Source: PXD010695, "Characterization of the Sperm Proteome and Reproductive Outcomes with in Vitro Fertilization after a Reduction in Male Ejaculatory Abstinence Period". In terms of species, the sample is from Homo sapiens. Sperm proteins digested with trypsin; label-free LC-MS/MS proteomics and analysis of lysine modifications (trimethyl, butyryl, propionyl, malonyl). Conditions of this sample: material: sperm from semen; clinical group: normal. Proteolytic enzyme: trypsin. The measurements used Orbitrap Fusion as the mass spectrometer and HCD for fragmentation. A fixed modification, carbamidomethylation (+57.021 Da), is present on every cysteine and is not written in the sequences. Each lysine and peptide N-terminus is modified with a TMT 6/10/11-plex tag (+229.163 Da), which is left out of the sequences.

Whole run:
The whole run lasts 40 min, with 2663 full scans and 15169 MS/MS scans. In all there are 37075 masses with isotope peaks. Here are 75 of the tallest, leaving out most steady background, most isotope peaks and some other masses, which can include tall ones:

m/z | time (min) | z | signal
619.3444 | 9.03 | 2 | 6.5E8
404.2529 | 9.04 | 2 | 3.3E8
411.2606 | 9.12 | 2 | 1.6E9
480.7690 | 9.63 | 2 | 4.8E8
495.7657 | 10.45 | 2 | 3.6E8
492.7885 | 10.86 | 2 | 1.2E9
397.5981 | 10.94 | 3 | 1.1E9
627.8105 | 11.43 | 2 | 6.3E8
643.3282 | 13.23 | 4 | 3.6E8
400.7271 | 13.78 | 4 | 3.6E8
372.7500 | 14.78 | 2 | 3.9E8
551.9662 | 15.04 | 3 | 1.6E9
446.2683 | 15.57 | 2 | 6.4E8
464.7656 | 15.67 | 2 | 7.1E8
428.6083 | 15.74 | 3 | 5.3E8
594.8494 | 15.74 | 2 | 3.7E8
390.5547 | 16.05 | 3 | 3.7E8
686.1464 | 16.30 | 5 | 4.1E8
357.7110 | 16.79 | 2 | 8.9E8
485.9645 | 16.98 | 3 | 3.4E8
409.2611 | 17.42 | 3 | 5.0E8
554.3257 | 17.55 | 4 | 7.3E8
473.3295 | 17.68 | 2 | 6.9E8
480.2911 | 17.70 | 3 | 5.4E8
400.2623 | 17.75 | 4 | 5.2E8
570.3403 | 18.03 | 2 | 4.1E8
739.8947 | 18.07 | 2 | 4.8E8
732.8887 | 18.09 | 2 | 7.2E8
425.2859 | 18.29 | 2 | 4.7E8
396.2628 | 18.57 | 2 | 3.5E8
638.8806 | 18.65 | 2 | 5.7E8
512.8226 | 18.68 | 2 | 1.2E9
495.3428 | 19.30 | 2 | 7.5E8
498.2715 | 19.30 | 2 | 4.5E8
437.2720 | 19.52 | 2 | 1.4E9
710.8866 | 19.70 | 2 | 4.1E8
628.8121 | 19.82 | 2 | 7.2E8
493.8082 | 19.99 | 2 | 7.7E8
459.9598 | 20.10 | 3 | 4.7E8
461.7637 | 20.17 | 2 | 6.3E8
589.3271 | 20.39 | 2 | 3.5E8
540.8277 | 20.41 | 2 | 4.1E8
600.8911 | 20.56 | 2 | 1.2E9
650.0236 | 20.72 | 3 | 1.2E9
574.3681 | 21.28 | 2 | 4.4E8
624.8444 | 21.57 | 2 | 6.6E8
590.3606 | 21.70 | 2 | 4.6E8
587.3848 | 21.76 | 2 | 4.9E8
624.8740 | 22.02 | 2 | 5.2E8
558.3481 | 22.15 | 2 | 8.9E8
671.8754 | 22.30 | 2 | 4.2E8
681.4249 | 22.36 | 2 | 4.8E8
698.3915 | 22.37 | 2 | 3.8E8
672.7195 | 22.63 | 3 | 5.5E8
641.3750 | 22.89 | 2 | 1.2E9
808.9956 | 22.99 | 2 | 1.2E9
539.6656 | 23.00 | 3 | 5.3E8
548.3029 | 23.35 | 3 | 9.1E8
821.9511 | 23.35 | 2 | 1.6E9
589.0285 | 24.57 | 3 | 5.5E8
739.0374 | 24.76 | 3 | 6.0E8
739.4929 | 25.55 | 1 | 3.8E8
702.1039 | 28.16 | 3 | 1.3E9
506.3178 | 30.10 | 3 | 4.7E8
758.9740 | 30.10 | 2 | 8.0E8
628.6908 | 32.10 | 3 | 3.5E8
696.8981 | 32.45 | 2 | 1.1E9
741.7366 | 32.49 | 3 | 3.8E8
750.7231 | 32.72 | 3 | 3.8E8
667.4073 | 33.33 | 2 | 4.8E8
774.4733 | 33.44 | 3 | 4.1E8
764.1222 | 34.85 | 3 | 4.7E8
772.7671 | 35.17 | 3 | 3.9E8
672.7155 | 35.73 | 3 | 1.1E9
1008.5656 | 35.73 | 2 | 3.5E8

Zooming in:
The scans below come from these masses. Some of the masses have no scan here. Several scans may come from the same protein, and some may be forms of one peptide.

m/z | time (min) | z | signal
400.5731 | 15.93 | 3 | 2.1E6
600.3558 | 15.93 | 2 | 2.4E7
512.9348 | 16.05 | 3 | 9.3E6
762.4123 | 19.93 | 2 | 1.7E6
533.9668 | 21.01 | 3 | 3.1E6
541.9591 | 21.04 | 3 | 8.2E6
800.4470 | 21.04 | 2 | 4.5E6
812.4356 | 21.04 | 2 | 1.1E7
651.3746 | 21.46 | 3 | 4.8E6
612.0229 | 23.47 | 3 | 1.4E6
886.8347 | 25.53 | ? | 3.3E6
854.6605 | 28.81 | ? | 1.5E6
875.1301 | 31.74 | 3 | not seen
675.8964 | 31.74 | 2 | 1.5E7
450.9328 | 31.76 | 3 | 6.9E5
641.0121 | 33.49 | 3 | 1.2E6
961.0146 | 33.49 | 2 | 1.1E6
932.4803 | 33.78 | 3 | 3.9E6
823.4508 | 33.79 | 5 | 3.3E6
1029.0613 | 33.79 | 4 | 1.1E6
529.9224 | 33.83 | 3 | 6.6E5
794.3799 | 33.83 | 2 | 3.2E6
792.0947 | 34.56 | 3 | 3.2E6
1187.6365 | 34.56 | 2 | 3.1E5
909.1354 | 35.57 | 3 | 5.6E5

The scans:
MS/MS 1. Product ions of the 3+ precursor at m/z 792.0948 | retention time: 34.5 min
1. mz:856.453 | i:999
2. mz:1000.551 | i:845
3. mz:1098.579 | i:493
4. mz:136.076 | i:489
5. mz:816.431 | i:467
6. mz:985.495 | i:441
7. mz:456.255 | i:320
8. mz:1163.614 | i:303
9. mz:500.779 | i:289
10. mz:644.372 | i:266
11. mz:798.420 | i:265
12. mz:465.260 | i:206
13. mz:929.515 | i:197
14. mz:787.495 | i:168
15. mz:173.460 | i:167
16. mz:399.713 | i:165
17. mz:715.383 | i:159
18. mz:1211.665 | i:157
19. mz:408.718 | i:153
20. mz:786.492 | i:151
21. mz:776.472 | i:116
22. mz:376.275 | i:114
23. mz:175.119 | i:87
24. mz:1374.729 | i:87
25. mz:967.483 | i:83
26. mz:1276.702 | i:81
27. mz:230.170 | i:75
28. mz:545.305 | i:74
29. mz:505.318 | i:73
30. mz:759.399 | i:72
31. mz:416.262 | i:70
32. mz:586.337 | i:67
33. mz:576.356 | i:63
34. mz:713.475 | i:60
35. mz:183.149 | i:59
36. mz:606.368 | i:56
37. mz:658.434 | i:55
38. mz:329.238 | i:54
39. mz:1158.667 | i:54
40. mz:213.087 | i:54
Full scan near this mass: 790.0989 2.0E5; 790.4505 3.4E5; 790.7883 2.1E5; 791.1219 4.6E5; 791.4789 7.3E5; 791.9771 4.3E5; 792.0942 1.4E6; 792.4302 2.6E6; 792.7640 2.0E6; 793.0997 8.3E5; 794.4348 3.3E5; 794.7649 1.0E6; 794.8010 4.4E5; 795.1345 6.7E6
Suggested sequence: VEGAETLAYLIEPDVELQR [99%]
Ions assigned: y7 (856.453), b8 (1000.551), y9 (1098.579), immonium Y (136.076), b6 (816.431), y8 (985.495), b9 (1163.614), y5 (644.372), b6-H2O (798.420), b7 (929.515), b5 (715.383), y10 (1211.665), y1 (175.119), y11 (1374.729), y8-H2O (967.483), b10 (1276.702), tag ion (230.170), y4 (545.305), y6 (759.399), y3 (416.262), b4 (586.337), b1 (329.238), internal-PD (213.087)

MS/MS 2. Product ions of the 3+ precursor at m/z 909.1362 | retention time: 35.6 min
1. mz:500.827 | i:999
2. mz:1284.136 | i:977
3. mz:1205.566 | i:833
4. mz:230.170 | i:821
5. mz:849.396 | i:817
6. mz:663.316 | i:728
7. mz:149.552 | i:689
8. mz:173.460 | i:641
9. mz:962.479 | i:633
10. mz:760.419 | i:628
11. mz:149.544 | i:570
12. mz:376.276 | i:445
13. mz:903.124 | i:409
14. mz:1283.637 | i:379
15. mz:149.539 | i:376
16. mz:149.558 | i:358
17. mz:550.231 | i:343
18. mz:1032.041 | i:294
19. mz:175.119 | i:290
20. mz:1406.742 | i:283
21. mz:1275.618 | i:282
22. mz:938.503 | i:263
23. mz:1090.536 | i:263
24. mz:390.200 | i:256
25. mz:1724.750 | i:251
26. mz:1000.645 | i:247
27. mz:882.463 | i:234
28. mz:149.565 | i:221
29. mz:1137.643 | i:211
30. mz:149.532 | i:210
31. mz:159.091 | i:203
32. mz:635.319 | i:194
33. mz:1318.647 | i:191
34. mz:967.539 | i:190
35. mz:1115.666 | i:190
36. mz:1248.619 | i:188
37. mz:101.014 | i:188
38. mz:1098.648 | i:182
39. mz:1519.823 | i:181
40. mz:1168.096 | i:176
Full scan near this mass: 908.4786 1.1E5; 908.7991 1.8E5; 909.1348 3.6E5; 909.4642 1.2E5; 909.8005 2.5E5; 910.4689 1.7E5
Suggested sequence: CCLWIQDLCMDLQNLKR selected as M+1 [99%]
Ions assigned: y6 2+ (500.827), b7 (1205.566), tag ion (230.170), b4 (849.396), b3 (663.316), b5 (962.479), y10 2+ (760.419), parent-NH3 3+ (903.124), b2 (550.231), y1 (175.119), y9 (1406.742), y13 2+ (938.503), b6 (1090.536), b1 (390.200), b11 (1724.750), y6 (1000.645), immonium W (159.091), a3 (635.319), b8 (1318.647), y7 (1115.666), y7-NH3 (1098.648), y10 (1519.823), y16 2+ (1168.096)

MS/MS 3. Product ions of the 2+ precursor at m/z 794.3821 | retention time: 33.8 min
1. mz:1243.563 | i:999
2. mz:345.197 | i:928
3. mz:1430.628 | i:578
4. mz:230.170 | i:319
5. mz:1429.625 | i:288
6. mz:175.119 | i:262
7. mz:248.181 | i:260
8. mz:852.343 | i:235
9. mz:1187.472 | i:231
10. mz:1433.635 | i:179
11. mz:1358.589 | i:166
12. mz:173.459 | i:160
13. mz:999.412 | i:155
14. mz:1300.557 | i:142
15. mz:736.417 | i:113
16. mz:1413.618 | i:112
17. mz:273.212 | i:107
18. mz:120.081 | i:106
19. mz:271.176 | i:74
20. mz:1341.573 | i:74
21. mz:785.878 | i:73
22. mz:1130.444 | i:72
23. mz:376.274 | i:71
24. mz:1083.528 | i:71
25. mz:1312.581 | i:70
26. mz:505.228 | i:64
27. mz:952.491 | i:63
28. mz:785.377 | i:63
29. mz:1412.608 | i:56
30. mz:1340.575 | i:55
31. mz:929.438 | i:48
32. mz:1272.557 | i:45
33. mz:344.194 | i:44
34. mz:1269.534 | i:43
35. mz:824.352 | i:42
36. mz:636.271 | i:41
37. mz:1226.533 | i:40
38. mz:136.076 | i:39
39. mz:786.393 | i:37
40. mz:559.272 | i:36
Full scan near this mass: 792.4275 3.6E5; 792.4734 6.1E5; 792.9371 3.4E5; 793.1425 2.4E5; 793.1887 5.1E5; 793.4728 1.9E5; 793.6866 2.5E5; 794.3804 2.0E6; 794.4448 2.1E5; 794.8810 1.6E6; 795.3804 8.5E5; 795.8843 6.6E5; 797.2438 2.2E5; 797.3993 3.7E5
Suggested sequence: N(deam)CMSEFMGLIR [99%]
Ions assigned: y10 (1243.563), b1 (345.197), tag ion (230.170), y1 (175.119), b5 (852.343), b8 (1187.472), b6 (999.412), b9 (1300.557), y6 (736.417), immonium F (120.081), y2-NH3 (271.176), parent-H2O 2+ iso1 (785.878), b7 (1130.444), y9 (1083.528), b2 (505.228), y8 (952.491), parent-H2O 2+ (785.377), a9 (1272.557), a5 (824.352), b3 (636.271), y10-NH3 (1226.533)

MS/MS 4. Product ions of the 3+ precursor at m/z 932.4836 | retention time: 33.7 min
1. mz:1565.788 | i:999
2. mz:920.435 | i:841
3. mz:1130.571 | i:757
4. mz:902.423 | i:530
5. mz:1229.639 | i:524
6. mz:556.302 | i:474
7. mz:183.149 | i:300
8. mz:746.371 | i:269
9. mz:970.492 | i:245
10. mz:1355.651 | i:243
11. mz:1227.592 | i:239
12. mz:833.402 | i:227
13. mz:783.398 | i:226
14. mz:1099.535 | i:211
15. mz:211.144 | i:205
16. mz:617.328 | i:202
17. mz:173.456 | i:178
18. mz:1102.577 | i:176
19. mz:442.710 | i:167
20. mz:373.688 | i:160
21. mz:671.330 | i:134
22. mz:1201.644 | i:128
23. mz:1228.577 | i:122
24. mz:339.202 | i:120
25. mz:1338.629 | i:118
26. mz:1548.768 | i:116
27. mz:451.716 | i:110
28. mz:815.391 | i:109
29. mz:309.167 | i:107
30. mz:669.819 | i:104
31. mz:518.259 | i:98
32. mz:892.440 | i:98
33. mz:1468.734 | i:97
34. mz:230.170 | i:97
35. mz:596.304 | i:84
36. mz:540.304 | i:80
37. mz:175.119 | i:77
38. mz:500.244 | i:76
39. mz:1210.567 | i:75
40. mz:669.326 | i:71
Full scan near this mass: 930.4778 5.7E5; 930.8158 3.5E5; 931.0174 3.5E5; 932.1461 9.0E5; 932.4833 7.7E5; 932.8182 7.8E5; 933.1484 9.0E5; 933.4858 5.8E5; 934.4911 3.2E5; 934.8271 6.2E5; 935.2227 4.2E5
Suggested sequence: QCVESSPLVPIQQEWLDHMLR selected as M+1 [99%]
Ions assigned: y12 (1565.788), b6 (920.435), b8 (1130.571), b6-H2O (902.423), b9 (1229.639), y4 (556.302), internal-PL-CO (183.149), b4 (746.371), y7 (970.492), y10 (1355.651), y9 (1227.592), b5 (833.402), y12 2+ (783.398), y8 (1099.535), internal-PL (211.144), b3 (617.328), a8 (1102.577), y5 (671.330), a9 (1201.644), internal-PIQ (339.202), y10-NH3 (1338.629), y12-NH3 (1548.768), b5-H2O (815.391), y10-NH3 2+ (669.819), b2 (518.259), a6 (892.440), y11 (1468.734), tag ion (230.170), internal-PIQQE (596.304), y1 (175.119), b2-H2O (500.244), y9-NH3 (1210.567), y10-H2O 2+ (669.326)

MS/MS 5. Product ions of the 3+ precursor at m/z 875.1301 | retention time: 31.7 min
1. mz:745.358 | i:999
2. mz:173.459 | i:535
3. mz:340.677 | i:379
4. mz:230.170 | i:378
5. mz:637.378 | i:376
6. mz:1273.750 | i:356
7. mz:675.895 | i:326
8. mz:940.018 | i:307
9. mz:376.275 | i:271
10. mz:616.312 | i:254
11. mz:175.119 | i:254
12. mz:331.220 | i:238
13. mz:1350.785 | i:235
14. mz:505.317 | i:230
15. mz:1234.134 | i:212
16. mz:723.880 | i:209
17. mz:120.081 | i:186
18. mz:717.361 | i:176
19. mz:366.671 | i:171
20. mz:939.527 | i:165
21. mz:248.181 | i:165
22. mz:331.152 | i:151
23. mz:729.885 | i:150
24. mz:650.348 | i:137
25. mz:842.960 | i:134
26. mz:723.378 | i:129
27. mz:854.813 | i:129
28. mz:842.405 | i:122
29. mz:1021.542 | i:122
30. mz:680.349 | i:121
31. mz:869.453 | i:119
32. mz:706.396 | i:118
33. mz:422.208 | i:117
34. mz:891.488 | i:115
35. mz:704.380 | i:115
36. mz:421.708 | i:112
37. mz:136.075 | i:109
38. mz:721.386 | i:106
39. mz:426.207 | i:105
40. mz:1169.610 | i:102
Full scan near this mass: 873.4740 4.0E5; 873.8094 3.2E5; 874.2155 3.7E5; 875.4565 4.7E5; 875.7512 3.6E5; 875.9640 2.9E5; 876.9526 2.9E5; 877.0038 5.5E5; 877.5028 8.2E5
Suggested sequence: GAEEEPPPPLQAVLVADSFDRR selected as M+1 [80%] or GAEEEPPPPLQ(deam)AVLVADSFDRR [5%]
The extra dalton could be deamidation or an isotope peak.
Ions assigned (top candidate): b5 (745.358), y5 2+ (340.677), tag ion (230.170), b4 (616.312), y1 (175.119), y2 (331.220), immonium F (120.081), a5 (717.361), y17 2+ (939.527), b6 (842.405), y5 (680.349)

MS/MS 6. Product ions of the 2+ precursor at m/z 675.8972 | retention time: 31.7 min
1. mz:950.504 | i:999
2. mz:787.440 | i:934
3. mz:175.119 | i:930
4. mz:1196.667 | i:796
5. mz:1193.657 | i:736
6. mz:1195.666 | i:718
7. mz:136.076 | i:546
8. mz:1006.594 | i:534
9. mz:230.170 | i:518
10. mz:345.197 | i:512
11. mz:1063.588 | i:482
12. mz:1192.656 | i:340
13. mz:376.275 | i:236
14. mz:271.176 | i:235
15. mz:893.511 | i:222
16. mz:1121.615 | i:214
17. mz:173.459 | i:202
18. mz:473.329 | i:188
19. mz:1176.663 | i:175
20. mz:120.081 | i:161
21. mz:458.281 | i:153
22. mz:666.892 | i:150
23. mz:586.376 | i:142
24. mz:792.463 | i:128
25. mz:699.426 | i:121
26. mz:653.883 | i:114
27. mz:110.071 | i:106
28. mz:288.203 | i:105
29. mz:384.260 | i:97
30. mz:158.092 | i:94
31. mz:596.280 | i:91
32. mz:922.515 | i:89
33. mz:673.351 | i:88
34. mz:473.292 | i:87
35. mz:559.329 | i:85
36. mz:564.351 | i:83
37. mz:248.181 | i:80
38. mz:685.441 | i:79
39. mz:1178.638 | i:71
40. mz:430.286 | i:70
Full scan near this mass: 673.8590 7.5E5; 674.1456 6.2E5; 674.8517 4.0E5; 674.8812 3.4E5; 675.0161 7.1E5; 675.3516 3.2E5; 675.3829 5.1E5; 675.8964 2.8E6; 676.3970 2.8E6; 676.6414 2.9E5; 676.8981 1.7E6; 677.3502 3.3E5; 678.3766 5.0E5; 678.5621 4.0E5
Suggested sequence: DLTDIYLLR [99%]
Ions assigned: b6 (950.504), b5 (787.440), y1 (175.119), immonium Y (136.076), y8 (1006.594), tag ion (230.170), b1 (345.197), b7 (1063.588), y2-NH3 (271.176), y7 (893.511), b8 (1176.663), b2 (458.281), parent-H2O 2+ (666.892), y6 (792.463), y2 (288.203), y3-NH3 (384.260), y1-NH3 (158.092), b3 (559.329), y4 (564.351), a2 (430.286)

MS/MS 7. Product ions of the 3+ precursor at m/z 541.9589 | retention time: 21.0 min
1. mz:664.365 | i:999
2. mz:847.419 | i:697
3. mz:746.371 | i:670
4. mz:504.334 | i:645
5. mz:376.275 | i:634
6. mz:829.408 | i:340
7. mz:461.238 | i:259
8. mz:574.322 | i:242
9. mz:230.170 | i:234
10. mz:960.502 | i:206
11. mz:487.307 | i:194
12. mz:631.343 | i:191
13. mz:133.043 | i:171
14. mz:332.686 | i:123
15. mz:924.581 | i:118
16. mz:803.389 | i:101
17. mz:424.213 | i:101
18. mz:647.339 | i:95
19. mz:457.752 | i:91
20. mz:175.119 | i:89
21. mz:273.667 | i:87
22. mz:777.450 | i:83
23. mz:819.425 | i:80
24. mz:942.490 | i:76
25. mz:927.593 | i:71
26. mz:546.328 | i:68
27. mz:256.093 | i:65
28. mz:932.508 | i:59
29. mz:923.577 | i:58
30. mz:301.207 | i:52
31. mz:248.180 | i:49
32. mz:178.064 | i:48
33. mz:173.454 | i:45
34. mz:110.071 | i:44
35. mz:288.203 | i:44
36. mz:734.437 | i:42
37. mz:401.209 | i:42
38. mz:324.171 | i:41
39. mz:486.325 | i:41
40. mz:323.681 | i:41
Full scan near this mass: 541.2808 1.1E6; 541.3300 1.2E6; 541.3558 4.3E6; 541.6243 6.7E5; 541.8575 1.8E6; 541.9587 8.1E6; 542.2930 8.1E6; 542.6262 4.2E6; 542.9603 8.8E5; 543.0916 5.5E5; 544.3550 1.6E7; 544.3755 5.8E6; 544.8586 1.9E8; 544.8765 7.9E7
Suggested sequence: ACIGDTLCQK [99%]
Ions assigned: y3 (664.365), b6 (847.419), b5 (746.371), y2 (504.334), y1 (376.275), b6-H2O (829.408), b2 (461.238), b3 (574.322), tag ion (230.170), b7 (960.502), y2-NH3 (487.307), b4 (631.343), immonium C(cam) (133.043), y3 2+ (332.686), y3-NH3 (647.339), y4 (777.450), a6 (819.425), b7-H2O (942.490), a3 (546.328), a7 (932.508), b1 (301.207), y3-NH3 2+ (324.171), y2-H2O (486.325)

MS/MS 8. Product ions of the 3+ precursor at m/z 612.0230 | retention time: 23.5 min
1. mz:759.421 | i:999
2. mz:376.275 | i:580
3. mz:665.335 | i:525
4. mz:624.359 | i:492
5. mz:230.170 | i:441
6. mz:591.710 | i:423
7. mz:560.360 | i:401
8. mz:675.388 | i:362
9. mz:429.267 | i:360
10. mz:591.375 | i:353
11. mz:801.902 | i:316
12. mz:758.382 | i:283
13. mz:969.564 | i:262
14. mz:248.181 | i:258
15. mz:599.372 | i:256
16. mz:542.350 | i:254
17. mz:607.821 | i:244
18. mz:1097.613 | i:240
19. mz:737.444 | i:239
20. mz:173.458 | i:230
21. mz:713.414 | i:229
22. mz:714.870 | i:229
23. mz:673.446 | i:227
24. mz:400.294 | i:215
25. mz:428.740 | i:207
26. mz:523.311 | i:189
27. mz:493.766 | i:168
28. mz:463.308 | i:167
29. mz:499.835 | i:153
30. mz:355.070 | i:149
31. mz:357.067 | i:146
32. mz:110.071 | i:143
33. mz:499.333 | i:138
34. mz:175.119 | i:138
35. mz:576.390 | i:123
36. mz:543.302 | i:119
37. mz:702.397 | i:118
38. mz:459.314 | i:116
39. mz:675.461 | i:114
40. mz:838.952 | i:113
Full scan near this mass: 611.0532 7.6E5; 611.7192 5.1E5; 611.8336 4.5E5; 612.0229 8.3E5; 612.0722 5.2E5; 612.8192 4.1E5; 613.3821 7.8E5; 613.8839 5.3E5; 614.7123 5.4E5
Suggested sequence: IQSSGGPLQITM(ox)K [99%]
Ions assigned: b6 (759.421), y1 (376.275), y3 (624.359), tag ion (230.170), y3-CH4SO (560.360), b8 (969.564), b9 (1097.613), y4 (737.444), y4-CH4SO (673.446), y2 (523.311), b5 (702.397), y2-CH4SO (459.314)

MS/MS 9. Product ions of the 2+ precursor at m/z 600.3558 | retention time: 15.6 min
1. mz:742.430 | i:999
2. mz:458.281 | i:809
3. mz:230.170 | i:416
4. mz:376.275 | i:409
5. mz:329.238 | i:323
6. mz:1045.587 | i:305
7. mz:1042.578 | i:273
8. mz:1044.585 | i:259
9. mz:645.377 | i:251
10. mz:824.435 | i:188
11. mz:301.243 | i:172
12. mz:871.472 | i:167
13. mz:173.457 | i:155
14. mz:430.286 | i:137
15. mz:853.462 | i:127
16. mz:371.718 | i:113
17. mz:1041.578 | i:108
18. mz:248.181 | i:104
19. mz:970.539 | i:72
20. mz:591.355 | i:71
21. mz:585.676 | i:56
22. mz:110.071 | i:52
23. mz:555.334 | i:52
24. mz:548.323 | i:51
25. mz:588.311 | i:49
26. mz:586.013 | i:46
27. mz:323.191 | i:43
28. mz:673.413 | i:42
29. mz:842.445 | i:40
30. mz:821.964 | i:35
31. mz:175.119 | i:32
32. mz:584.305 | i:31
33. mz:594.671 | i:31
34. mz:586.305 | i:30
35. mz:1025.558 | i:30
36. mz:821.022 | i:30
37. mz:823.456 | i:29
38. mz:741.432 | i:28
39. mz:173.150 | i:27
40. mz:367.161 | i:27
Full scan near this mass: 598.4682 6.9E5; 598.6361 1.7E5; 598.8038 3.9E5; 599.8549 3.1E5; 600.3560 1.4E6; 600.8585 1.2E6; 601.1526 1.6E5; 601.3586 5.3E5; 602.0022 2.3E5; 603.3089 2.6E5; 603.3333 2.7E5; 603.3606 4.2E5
Suggested sequence: VEPPGDK [99%]
Ions assigned: y5 (742.430), b2 (458.281), tag ion (230.170), y1 (376.275), b1 (329.238), y4 (645.377), b6 (824.435), a1 (301.243), y6 (871.472), a2 (430.286), y6-H2O (853.462), y5 2+ (371.718), parent-H2O 2+ (591.355), b3 (555.334), y3 (548.323), y4 2+ (323.191), internal-PPGD (367.161)

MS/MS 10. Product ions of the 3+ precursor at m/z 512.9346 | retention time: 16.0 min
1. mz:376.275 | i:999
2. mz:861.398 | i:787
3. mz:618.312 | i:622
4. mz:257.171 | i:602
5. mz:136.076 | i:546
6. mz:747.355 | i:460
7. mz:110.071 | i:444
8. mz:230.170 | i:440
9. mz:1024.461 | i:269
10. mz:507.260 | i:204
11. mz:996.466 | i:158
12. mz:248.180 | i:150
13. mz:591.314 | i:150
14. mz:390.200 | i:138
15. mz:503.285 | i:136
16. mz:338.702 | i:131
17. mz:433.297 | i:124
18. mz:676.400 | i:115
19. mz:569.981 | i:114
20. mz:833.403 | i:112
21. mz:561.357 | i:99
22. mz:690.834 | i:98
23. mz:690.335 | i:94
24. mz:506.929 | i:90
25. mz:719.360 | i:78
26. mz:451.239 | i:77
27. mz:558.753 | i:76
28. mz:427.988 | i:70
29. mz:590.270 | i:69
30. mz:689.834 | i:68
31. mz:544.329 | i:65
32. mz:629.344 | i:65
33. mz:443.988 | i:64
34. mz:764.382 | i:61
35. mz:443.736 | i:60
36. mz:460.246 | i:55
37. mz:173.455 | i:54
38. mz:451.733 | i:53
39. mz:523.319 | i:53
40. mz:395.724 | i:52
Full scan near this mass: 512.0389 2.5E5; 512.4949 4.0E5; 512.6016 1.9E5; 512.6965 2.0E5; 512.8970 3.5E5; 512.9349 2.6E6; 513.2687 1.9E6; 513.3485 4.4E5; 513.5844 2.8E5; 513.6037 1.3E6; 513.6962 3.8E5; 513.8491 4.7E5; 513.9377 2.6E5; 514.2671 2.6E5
Suggested sequence: CLDENYHK [99%]
Ions assigned: y1 (376.275), b5 (861.398), b3 (618.312), y2 2+ (257.171), immonium Y (136.076), b4 (747.355), immonium H (110.071), tag ion (230.170), b6 (1024.461), parent-NH3 3+ (507.260), a6 (996.466), b1 (390.200), b2 (503.285), y3 2+ (338.702), y3 (676.400), a5 (833.403), parent-H2O 3+ (506.929), a4 (719.360), y5-H2O 2+ (451.239), y5 2+ (460.246), y5-NH3 2+ (451.733), y4 2+ (395.724)

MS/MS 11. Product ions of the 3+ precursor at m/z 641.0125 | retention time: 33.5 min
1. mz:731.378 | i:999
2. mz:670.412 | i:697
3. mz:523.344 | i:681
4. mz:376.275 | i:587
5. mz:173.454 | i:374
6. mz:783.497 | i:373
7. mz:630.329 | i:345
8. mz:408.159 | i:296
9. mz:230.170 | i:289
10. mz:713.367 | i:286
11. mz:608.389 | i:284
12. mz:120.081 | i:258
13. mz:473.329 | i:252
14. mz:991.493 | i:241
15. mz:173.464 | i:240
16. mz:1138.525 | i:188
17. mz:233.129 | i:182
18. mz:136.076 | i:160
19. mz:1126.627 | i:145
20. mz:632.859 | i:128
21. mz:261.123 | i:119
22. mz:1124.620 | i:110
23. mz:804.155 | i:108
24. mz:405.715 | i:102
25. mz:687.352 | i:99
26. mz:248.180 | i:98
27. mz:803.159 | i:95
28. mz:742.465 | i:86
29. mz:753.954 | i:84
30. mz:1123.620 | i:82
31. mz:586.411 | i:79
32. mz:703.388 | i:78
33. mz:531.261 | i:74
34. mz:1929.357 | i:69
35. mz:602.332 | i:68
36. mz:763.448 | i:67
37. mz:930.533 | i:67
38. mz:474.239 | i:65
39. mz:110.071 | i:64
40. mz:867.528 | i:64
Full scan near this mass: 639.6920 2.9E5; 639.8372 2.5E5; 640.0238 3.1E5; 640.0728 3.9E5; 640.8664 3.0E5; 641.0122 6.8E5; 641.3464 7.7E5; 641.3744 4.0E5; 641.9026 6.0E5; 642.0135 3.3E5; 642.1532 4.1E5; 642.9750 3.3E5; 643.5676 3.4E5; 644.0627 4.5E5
Suggested sequence: EDGVTPYM(ox)IFFK [99%]
Ions assigned: b5 (731.378), y3 (670.412), y2 (523.344), y1 (376.275), y4 (783.497), b4 (630.329), internal-PYM(ox) (408.159), tag ion (230.170), b5-H2O (713.367), immonium F (120.081), b7 (991.493), b8 (1138.525), internal-PY-CO (233.129), immonium Y (136.076), internal-PY (261.123), b3 (531.261), a4 (602.332), y5 (930.533), b2 (474.239)

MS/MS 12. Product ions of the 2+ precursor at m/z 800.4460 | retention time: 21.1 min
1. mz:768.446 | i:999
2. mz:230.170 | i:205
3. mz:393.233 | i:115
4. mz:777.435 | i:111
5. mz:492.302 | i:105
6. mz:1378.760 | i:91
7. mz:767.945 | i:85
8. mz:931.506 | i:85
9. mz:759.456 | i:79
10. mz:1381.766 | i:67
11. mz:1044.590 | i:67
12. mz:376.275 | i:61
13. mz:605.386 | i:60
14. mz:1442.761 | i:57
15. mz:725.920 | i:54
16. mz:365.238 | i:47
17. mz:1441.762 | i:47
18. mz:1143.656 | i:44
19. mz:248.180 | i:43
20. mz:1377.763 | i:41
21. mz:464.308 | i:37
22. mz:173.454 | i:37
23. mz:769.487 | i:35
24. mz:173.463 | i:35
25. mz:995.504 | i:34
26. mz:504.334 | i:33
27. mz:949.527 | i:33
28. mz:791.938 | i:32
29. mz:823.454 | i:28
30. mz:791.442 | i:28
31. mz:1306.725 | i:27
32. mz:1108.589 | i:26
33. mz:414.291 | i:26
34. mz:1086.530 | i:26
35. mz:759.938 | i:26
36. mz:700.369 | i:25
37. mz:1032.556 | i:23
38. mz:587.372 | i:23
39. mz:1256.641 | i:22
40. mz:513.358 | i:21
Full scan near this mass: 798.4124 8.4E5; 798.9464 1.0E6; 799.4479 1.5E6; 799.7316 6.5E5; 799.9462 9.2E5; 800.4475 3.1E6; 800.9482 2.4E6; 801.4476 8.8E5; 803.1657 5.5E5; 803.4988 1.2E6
Suggested sequence: YVLGDTAM(ox)QK [99%]
Ions assigned: parent-CH4SO 2+ (768.446), tag ion (230.170), b1 (393.233), b5 (777.435), b2 (492.302), b7-H2O (931.506), y5-CH4SO (759.456), y8-CH4SO (1044.590), y1 (376.275), b3 (605.386), a1 (365.238), y9-CH4SO (1143.656), a2 (464.308), y7 (995.504), y2 (504.334), b7 (949.527), parent-NH3 2+ (791.938), y5 (823.454), parent-H2O 2+ (791.442), y8 (1108.589), b8-CH4SO (1032.556), b3-H2O (587.372)

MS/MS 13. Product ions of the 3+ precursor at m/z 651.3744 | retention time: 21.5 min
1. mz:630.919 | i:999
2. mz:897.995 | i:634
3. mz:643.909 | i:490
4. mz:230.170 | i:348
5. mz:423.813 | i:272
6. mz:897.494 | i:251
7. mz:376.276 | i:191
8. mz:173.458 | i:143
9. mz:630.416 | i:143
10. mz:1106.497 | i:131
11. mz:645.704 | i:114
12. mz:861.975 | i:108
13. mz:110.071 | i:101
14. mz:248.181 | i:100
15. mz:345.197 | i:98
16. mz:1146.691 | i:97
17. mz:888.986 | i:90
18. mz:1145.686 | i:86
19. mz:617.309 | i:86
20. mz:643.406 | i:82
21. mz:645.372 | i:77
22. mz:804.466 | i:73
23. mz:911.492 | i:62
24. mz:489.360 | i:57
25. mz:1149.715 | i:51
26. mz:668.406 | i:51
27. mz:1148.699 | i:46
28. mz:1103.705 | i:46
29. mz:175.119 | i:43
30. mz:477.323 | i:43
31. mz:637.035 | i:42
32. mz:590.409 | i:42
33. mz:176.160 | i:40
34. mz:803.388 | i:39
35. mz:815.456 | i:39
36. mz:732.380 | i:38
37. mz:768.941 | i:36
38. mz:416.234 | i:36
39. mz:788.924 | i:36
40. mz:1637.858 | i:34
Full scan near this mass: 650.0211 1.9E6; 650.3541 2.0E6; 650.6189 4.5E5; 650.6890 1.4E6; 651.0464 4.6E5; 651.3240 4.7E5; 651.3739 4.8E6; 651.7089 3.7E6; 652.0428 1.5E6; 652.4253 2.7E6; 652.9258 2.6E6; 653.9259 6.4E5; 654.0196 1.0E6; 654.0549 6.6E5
Suggested sequence: DASNWSTDKLK [99%]
Ions assigned: tag ion (230.170), y3 2+ (423.813), y1 (376.276), b8 (1106.497), parent-NH3 3+ (645.704), b1 (345.197), b4 (617.309), parent-H2O 3+ (645.372), y10 2+ (804.466), y2 (489.360), y6 (1149.715), y7 2+ (668.406), b5 (803.388), b9 2+ (732.380), y9 2+ (768.941), b2 (416.234), b10 2+ (788.924)

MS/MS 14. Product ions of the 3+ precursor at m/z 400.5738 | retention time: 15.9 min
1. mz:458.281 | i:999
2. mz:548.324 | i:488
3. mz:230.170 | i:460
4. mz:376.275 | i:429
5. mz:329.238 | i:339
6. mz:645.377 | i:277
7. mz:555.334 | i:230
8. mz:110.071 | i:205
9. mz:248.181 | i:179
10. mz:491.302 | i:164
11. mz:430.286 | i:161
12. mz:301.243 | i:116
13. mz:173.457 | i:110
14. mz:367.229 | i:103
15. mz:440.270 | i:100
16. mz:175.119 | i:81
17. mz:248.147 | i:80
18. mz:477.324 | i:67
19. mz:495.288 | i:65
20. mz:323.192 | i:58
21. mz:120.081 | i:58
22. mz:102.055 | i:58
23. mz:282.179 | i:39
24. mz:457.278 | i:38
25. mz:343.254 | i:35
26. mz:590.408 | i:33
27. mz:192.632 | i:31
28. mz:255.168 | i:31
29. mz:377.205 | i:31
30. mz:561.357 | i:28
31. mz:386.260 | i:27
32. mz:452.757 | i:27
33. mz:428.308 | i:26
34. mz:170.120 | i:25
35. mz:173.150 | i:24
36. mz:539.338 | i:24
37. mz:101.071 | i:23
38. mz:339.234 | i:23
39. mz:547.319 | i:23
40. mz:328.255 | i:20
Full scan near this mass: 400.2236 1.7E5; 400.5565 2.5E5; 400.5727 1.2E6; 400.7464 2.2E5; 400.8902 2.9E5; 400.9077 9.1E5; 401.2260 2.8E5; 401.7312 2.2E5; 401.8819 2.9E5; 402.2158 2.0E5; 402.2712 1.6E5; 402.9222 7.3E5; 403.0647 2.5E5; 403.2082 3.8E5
The same neutral mass as scan 9, in a different charge state and at about the same time. Recurring here: that scan's b1, b2, b3, y1, y3, y4 and y4 2+.
Suggested sequence: VEPPGDK [99%]
Ions assigned: b2 (458.281), y3 (548.324), tag ion (230.170), y1 (376.275), b1 (329.238), y4 (645.377), b3 (555.334), y2 (491.302), a2 (430.286), a1 (301.243), b2-H2O (440.270), y5 3+ (248.147), y4 2+ (323.192), immonium E (102.055)

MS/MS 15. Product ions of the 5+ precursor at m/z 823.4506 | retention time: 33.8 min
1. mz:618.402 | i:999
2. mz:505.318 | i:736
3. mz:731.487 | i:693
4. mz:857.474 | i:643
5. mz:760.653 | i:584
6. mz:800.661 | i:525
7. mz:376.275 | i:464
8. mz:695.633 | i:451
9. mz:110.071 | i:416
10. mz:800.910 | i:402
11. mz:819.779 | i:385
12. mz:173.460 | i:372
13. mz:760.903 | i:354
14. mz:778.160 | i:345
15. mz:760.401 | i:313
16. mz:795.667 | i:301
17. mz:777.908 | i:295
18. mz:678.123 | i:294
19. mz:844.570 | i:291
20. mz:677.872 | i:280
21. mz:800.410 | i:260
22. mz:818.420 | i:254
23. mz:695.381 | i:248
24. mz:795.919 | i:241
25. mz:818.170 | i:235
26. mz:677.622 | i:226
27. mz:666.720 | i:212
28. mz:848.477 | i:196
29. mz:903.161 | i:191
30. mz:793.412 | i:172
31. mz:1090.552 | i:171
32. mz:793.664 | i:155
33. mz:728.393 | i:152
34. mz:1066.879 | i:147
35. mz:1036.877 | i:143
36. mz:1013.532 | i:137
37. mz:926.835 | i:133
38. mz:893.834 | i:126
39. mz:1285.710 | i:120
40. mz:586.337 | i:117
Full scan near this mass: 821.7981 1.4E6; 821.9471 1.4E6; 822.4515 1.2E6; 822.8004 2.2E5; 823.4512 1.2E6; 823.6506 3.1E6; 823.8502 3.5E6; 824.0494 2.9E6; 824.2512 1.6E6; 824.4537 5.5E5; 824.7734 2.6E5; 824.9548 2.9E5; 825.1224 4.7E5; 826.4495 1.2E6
Suggested sequence: LQDIKKPEQDDWESGLHAMECALLLEK [99%]
Ions assigned: y3 (618.402), y2 (505.318), y4 (731.487), y1 (376.275), immonium H (110.071), b15 3+ (819.779), y5 (844.570), b11 3+ (666.720), b17 3+ (903.161), b22 3+ (1090.552), b21 3+ (1066.879), b20 3+ (1013.532), b18 3+ (926.835), b16 2+ (1285.710), b3 (586.337)

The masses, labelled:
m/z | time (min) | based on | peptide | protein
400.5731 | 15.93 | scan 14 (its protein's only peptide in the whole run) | VEPPGDK | CIMAP1A (rests on one peptide)
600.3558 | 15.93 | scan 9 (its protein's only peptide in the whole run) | VEPPGDK | CIMAP1A (rests on one peptide)
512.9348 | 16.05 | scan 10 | CLDENYHK | HGD
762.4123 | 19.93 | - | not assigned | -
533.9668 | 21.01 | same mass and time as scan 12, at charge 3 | YVLGDTAM(ox)QK | UBA6
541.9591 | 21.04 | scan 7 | ACIGDTLCQK | UBA6
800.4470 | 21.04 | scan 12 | YVLGDTAM(ox)QK | UBA6
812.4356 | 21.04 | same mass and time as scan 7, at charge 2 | ACIGDTLCQK | UBA6
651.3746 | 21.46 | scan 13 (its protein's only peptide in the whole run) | DASNWSTDKLK | AHSA1 (rests on one peptide)
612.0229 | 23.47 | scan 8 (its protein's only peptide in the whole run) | IQSSGGPLQITM(ox)K | PPCS (rests on one peptide)
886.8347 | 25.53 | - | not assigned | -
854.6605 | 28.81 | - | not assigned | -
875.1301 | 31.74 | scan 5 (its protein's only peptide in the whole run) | GAEEEPPPPLQAVLVADSFDRR selected as M+1 (uncertain) | EIF2B5 (rests on one peptide)
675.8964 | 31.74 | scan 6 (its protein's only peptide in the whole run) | DLTDIYLLR | LRRC23 (rests on one peptide)
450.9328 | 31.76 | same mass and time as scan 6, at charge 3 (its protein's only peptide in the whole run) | DLTDIYLLR | LRRC23 (rests on one peptide)
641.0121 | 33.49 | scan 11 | EDGVTPYM(ox)IFFK | TPT1
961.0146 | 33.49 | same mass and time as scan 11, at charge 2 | EDGVTPYM(ox)IFFK | TPT1
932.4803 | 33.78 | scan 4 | QCVESSPLVPIQQEWLDHMLR selected as M+1 | DNAH12
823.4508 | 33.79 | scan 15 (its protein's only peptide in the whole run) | LQDIKKPEQDDWESGLHAMECALLLEK | FTMT (rests on one peptide)
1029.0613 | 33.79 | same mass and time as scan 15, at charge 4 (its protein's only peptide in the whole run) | LQDIKKPEQDDWESGLHAMECALLLEK | FTMT (rests on one peptide)
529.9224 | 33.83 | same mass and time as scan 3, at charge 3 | N(deam)CMSEFMGLIR | HGD
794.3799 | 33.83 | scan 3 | N(deam)CMSEFMGLIR | HGD
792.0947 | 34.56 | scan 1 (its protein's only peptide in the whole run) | VEGAETLAYLIEPDVELQR | ARMC8 (rests on one peptide)
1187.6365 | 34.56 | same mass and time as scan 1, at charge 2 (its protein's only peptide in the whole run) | VEGAETLAYLIEPDVELQR | ARMC8 (rests on one peptide)
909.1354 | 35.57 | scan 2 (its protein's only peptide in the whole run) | CCLWIQDLCMDLQNLKR selected as M+1 | ADSL (rests on one peptide)

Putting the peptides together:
- Scans 3 and 10: 2 peptides of Homogentisate 1,2-dioxygenase (HGD, Q93099). These scans cover residues 337-347 and 418-425 of its 445 residues.
- Scans 7 and 12: 2 peptides of Ubiquitin-like modifier-activating enzyme 6 (UBA6, A0AVT1). These scans cover residues 49-58 and 448-457 of its 1052 residues.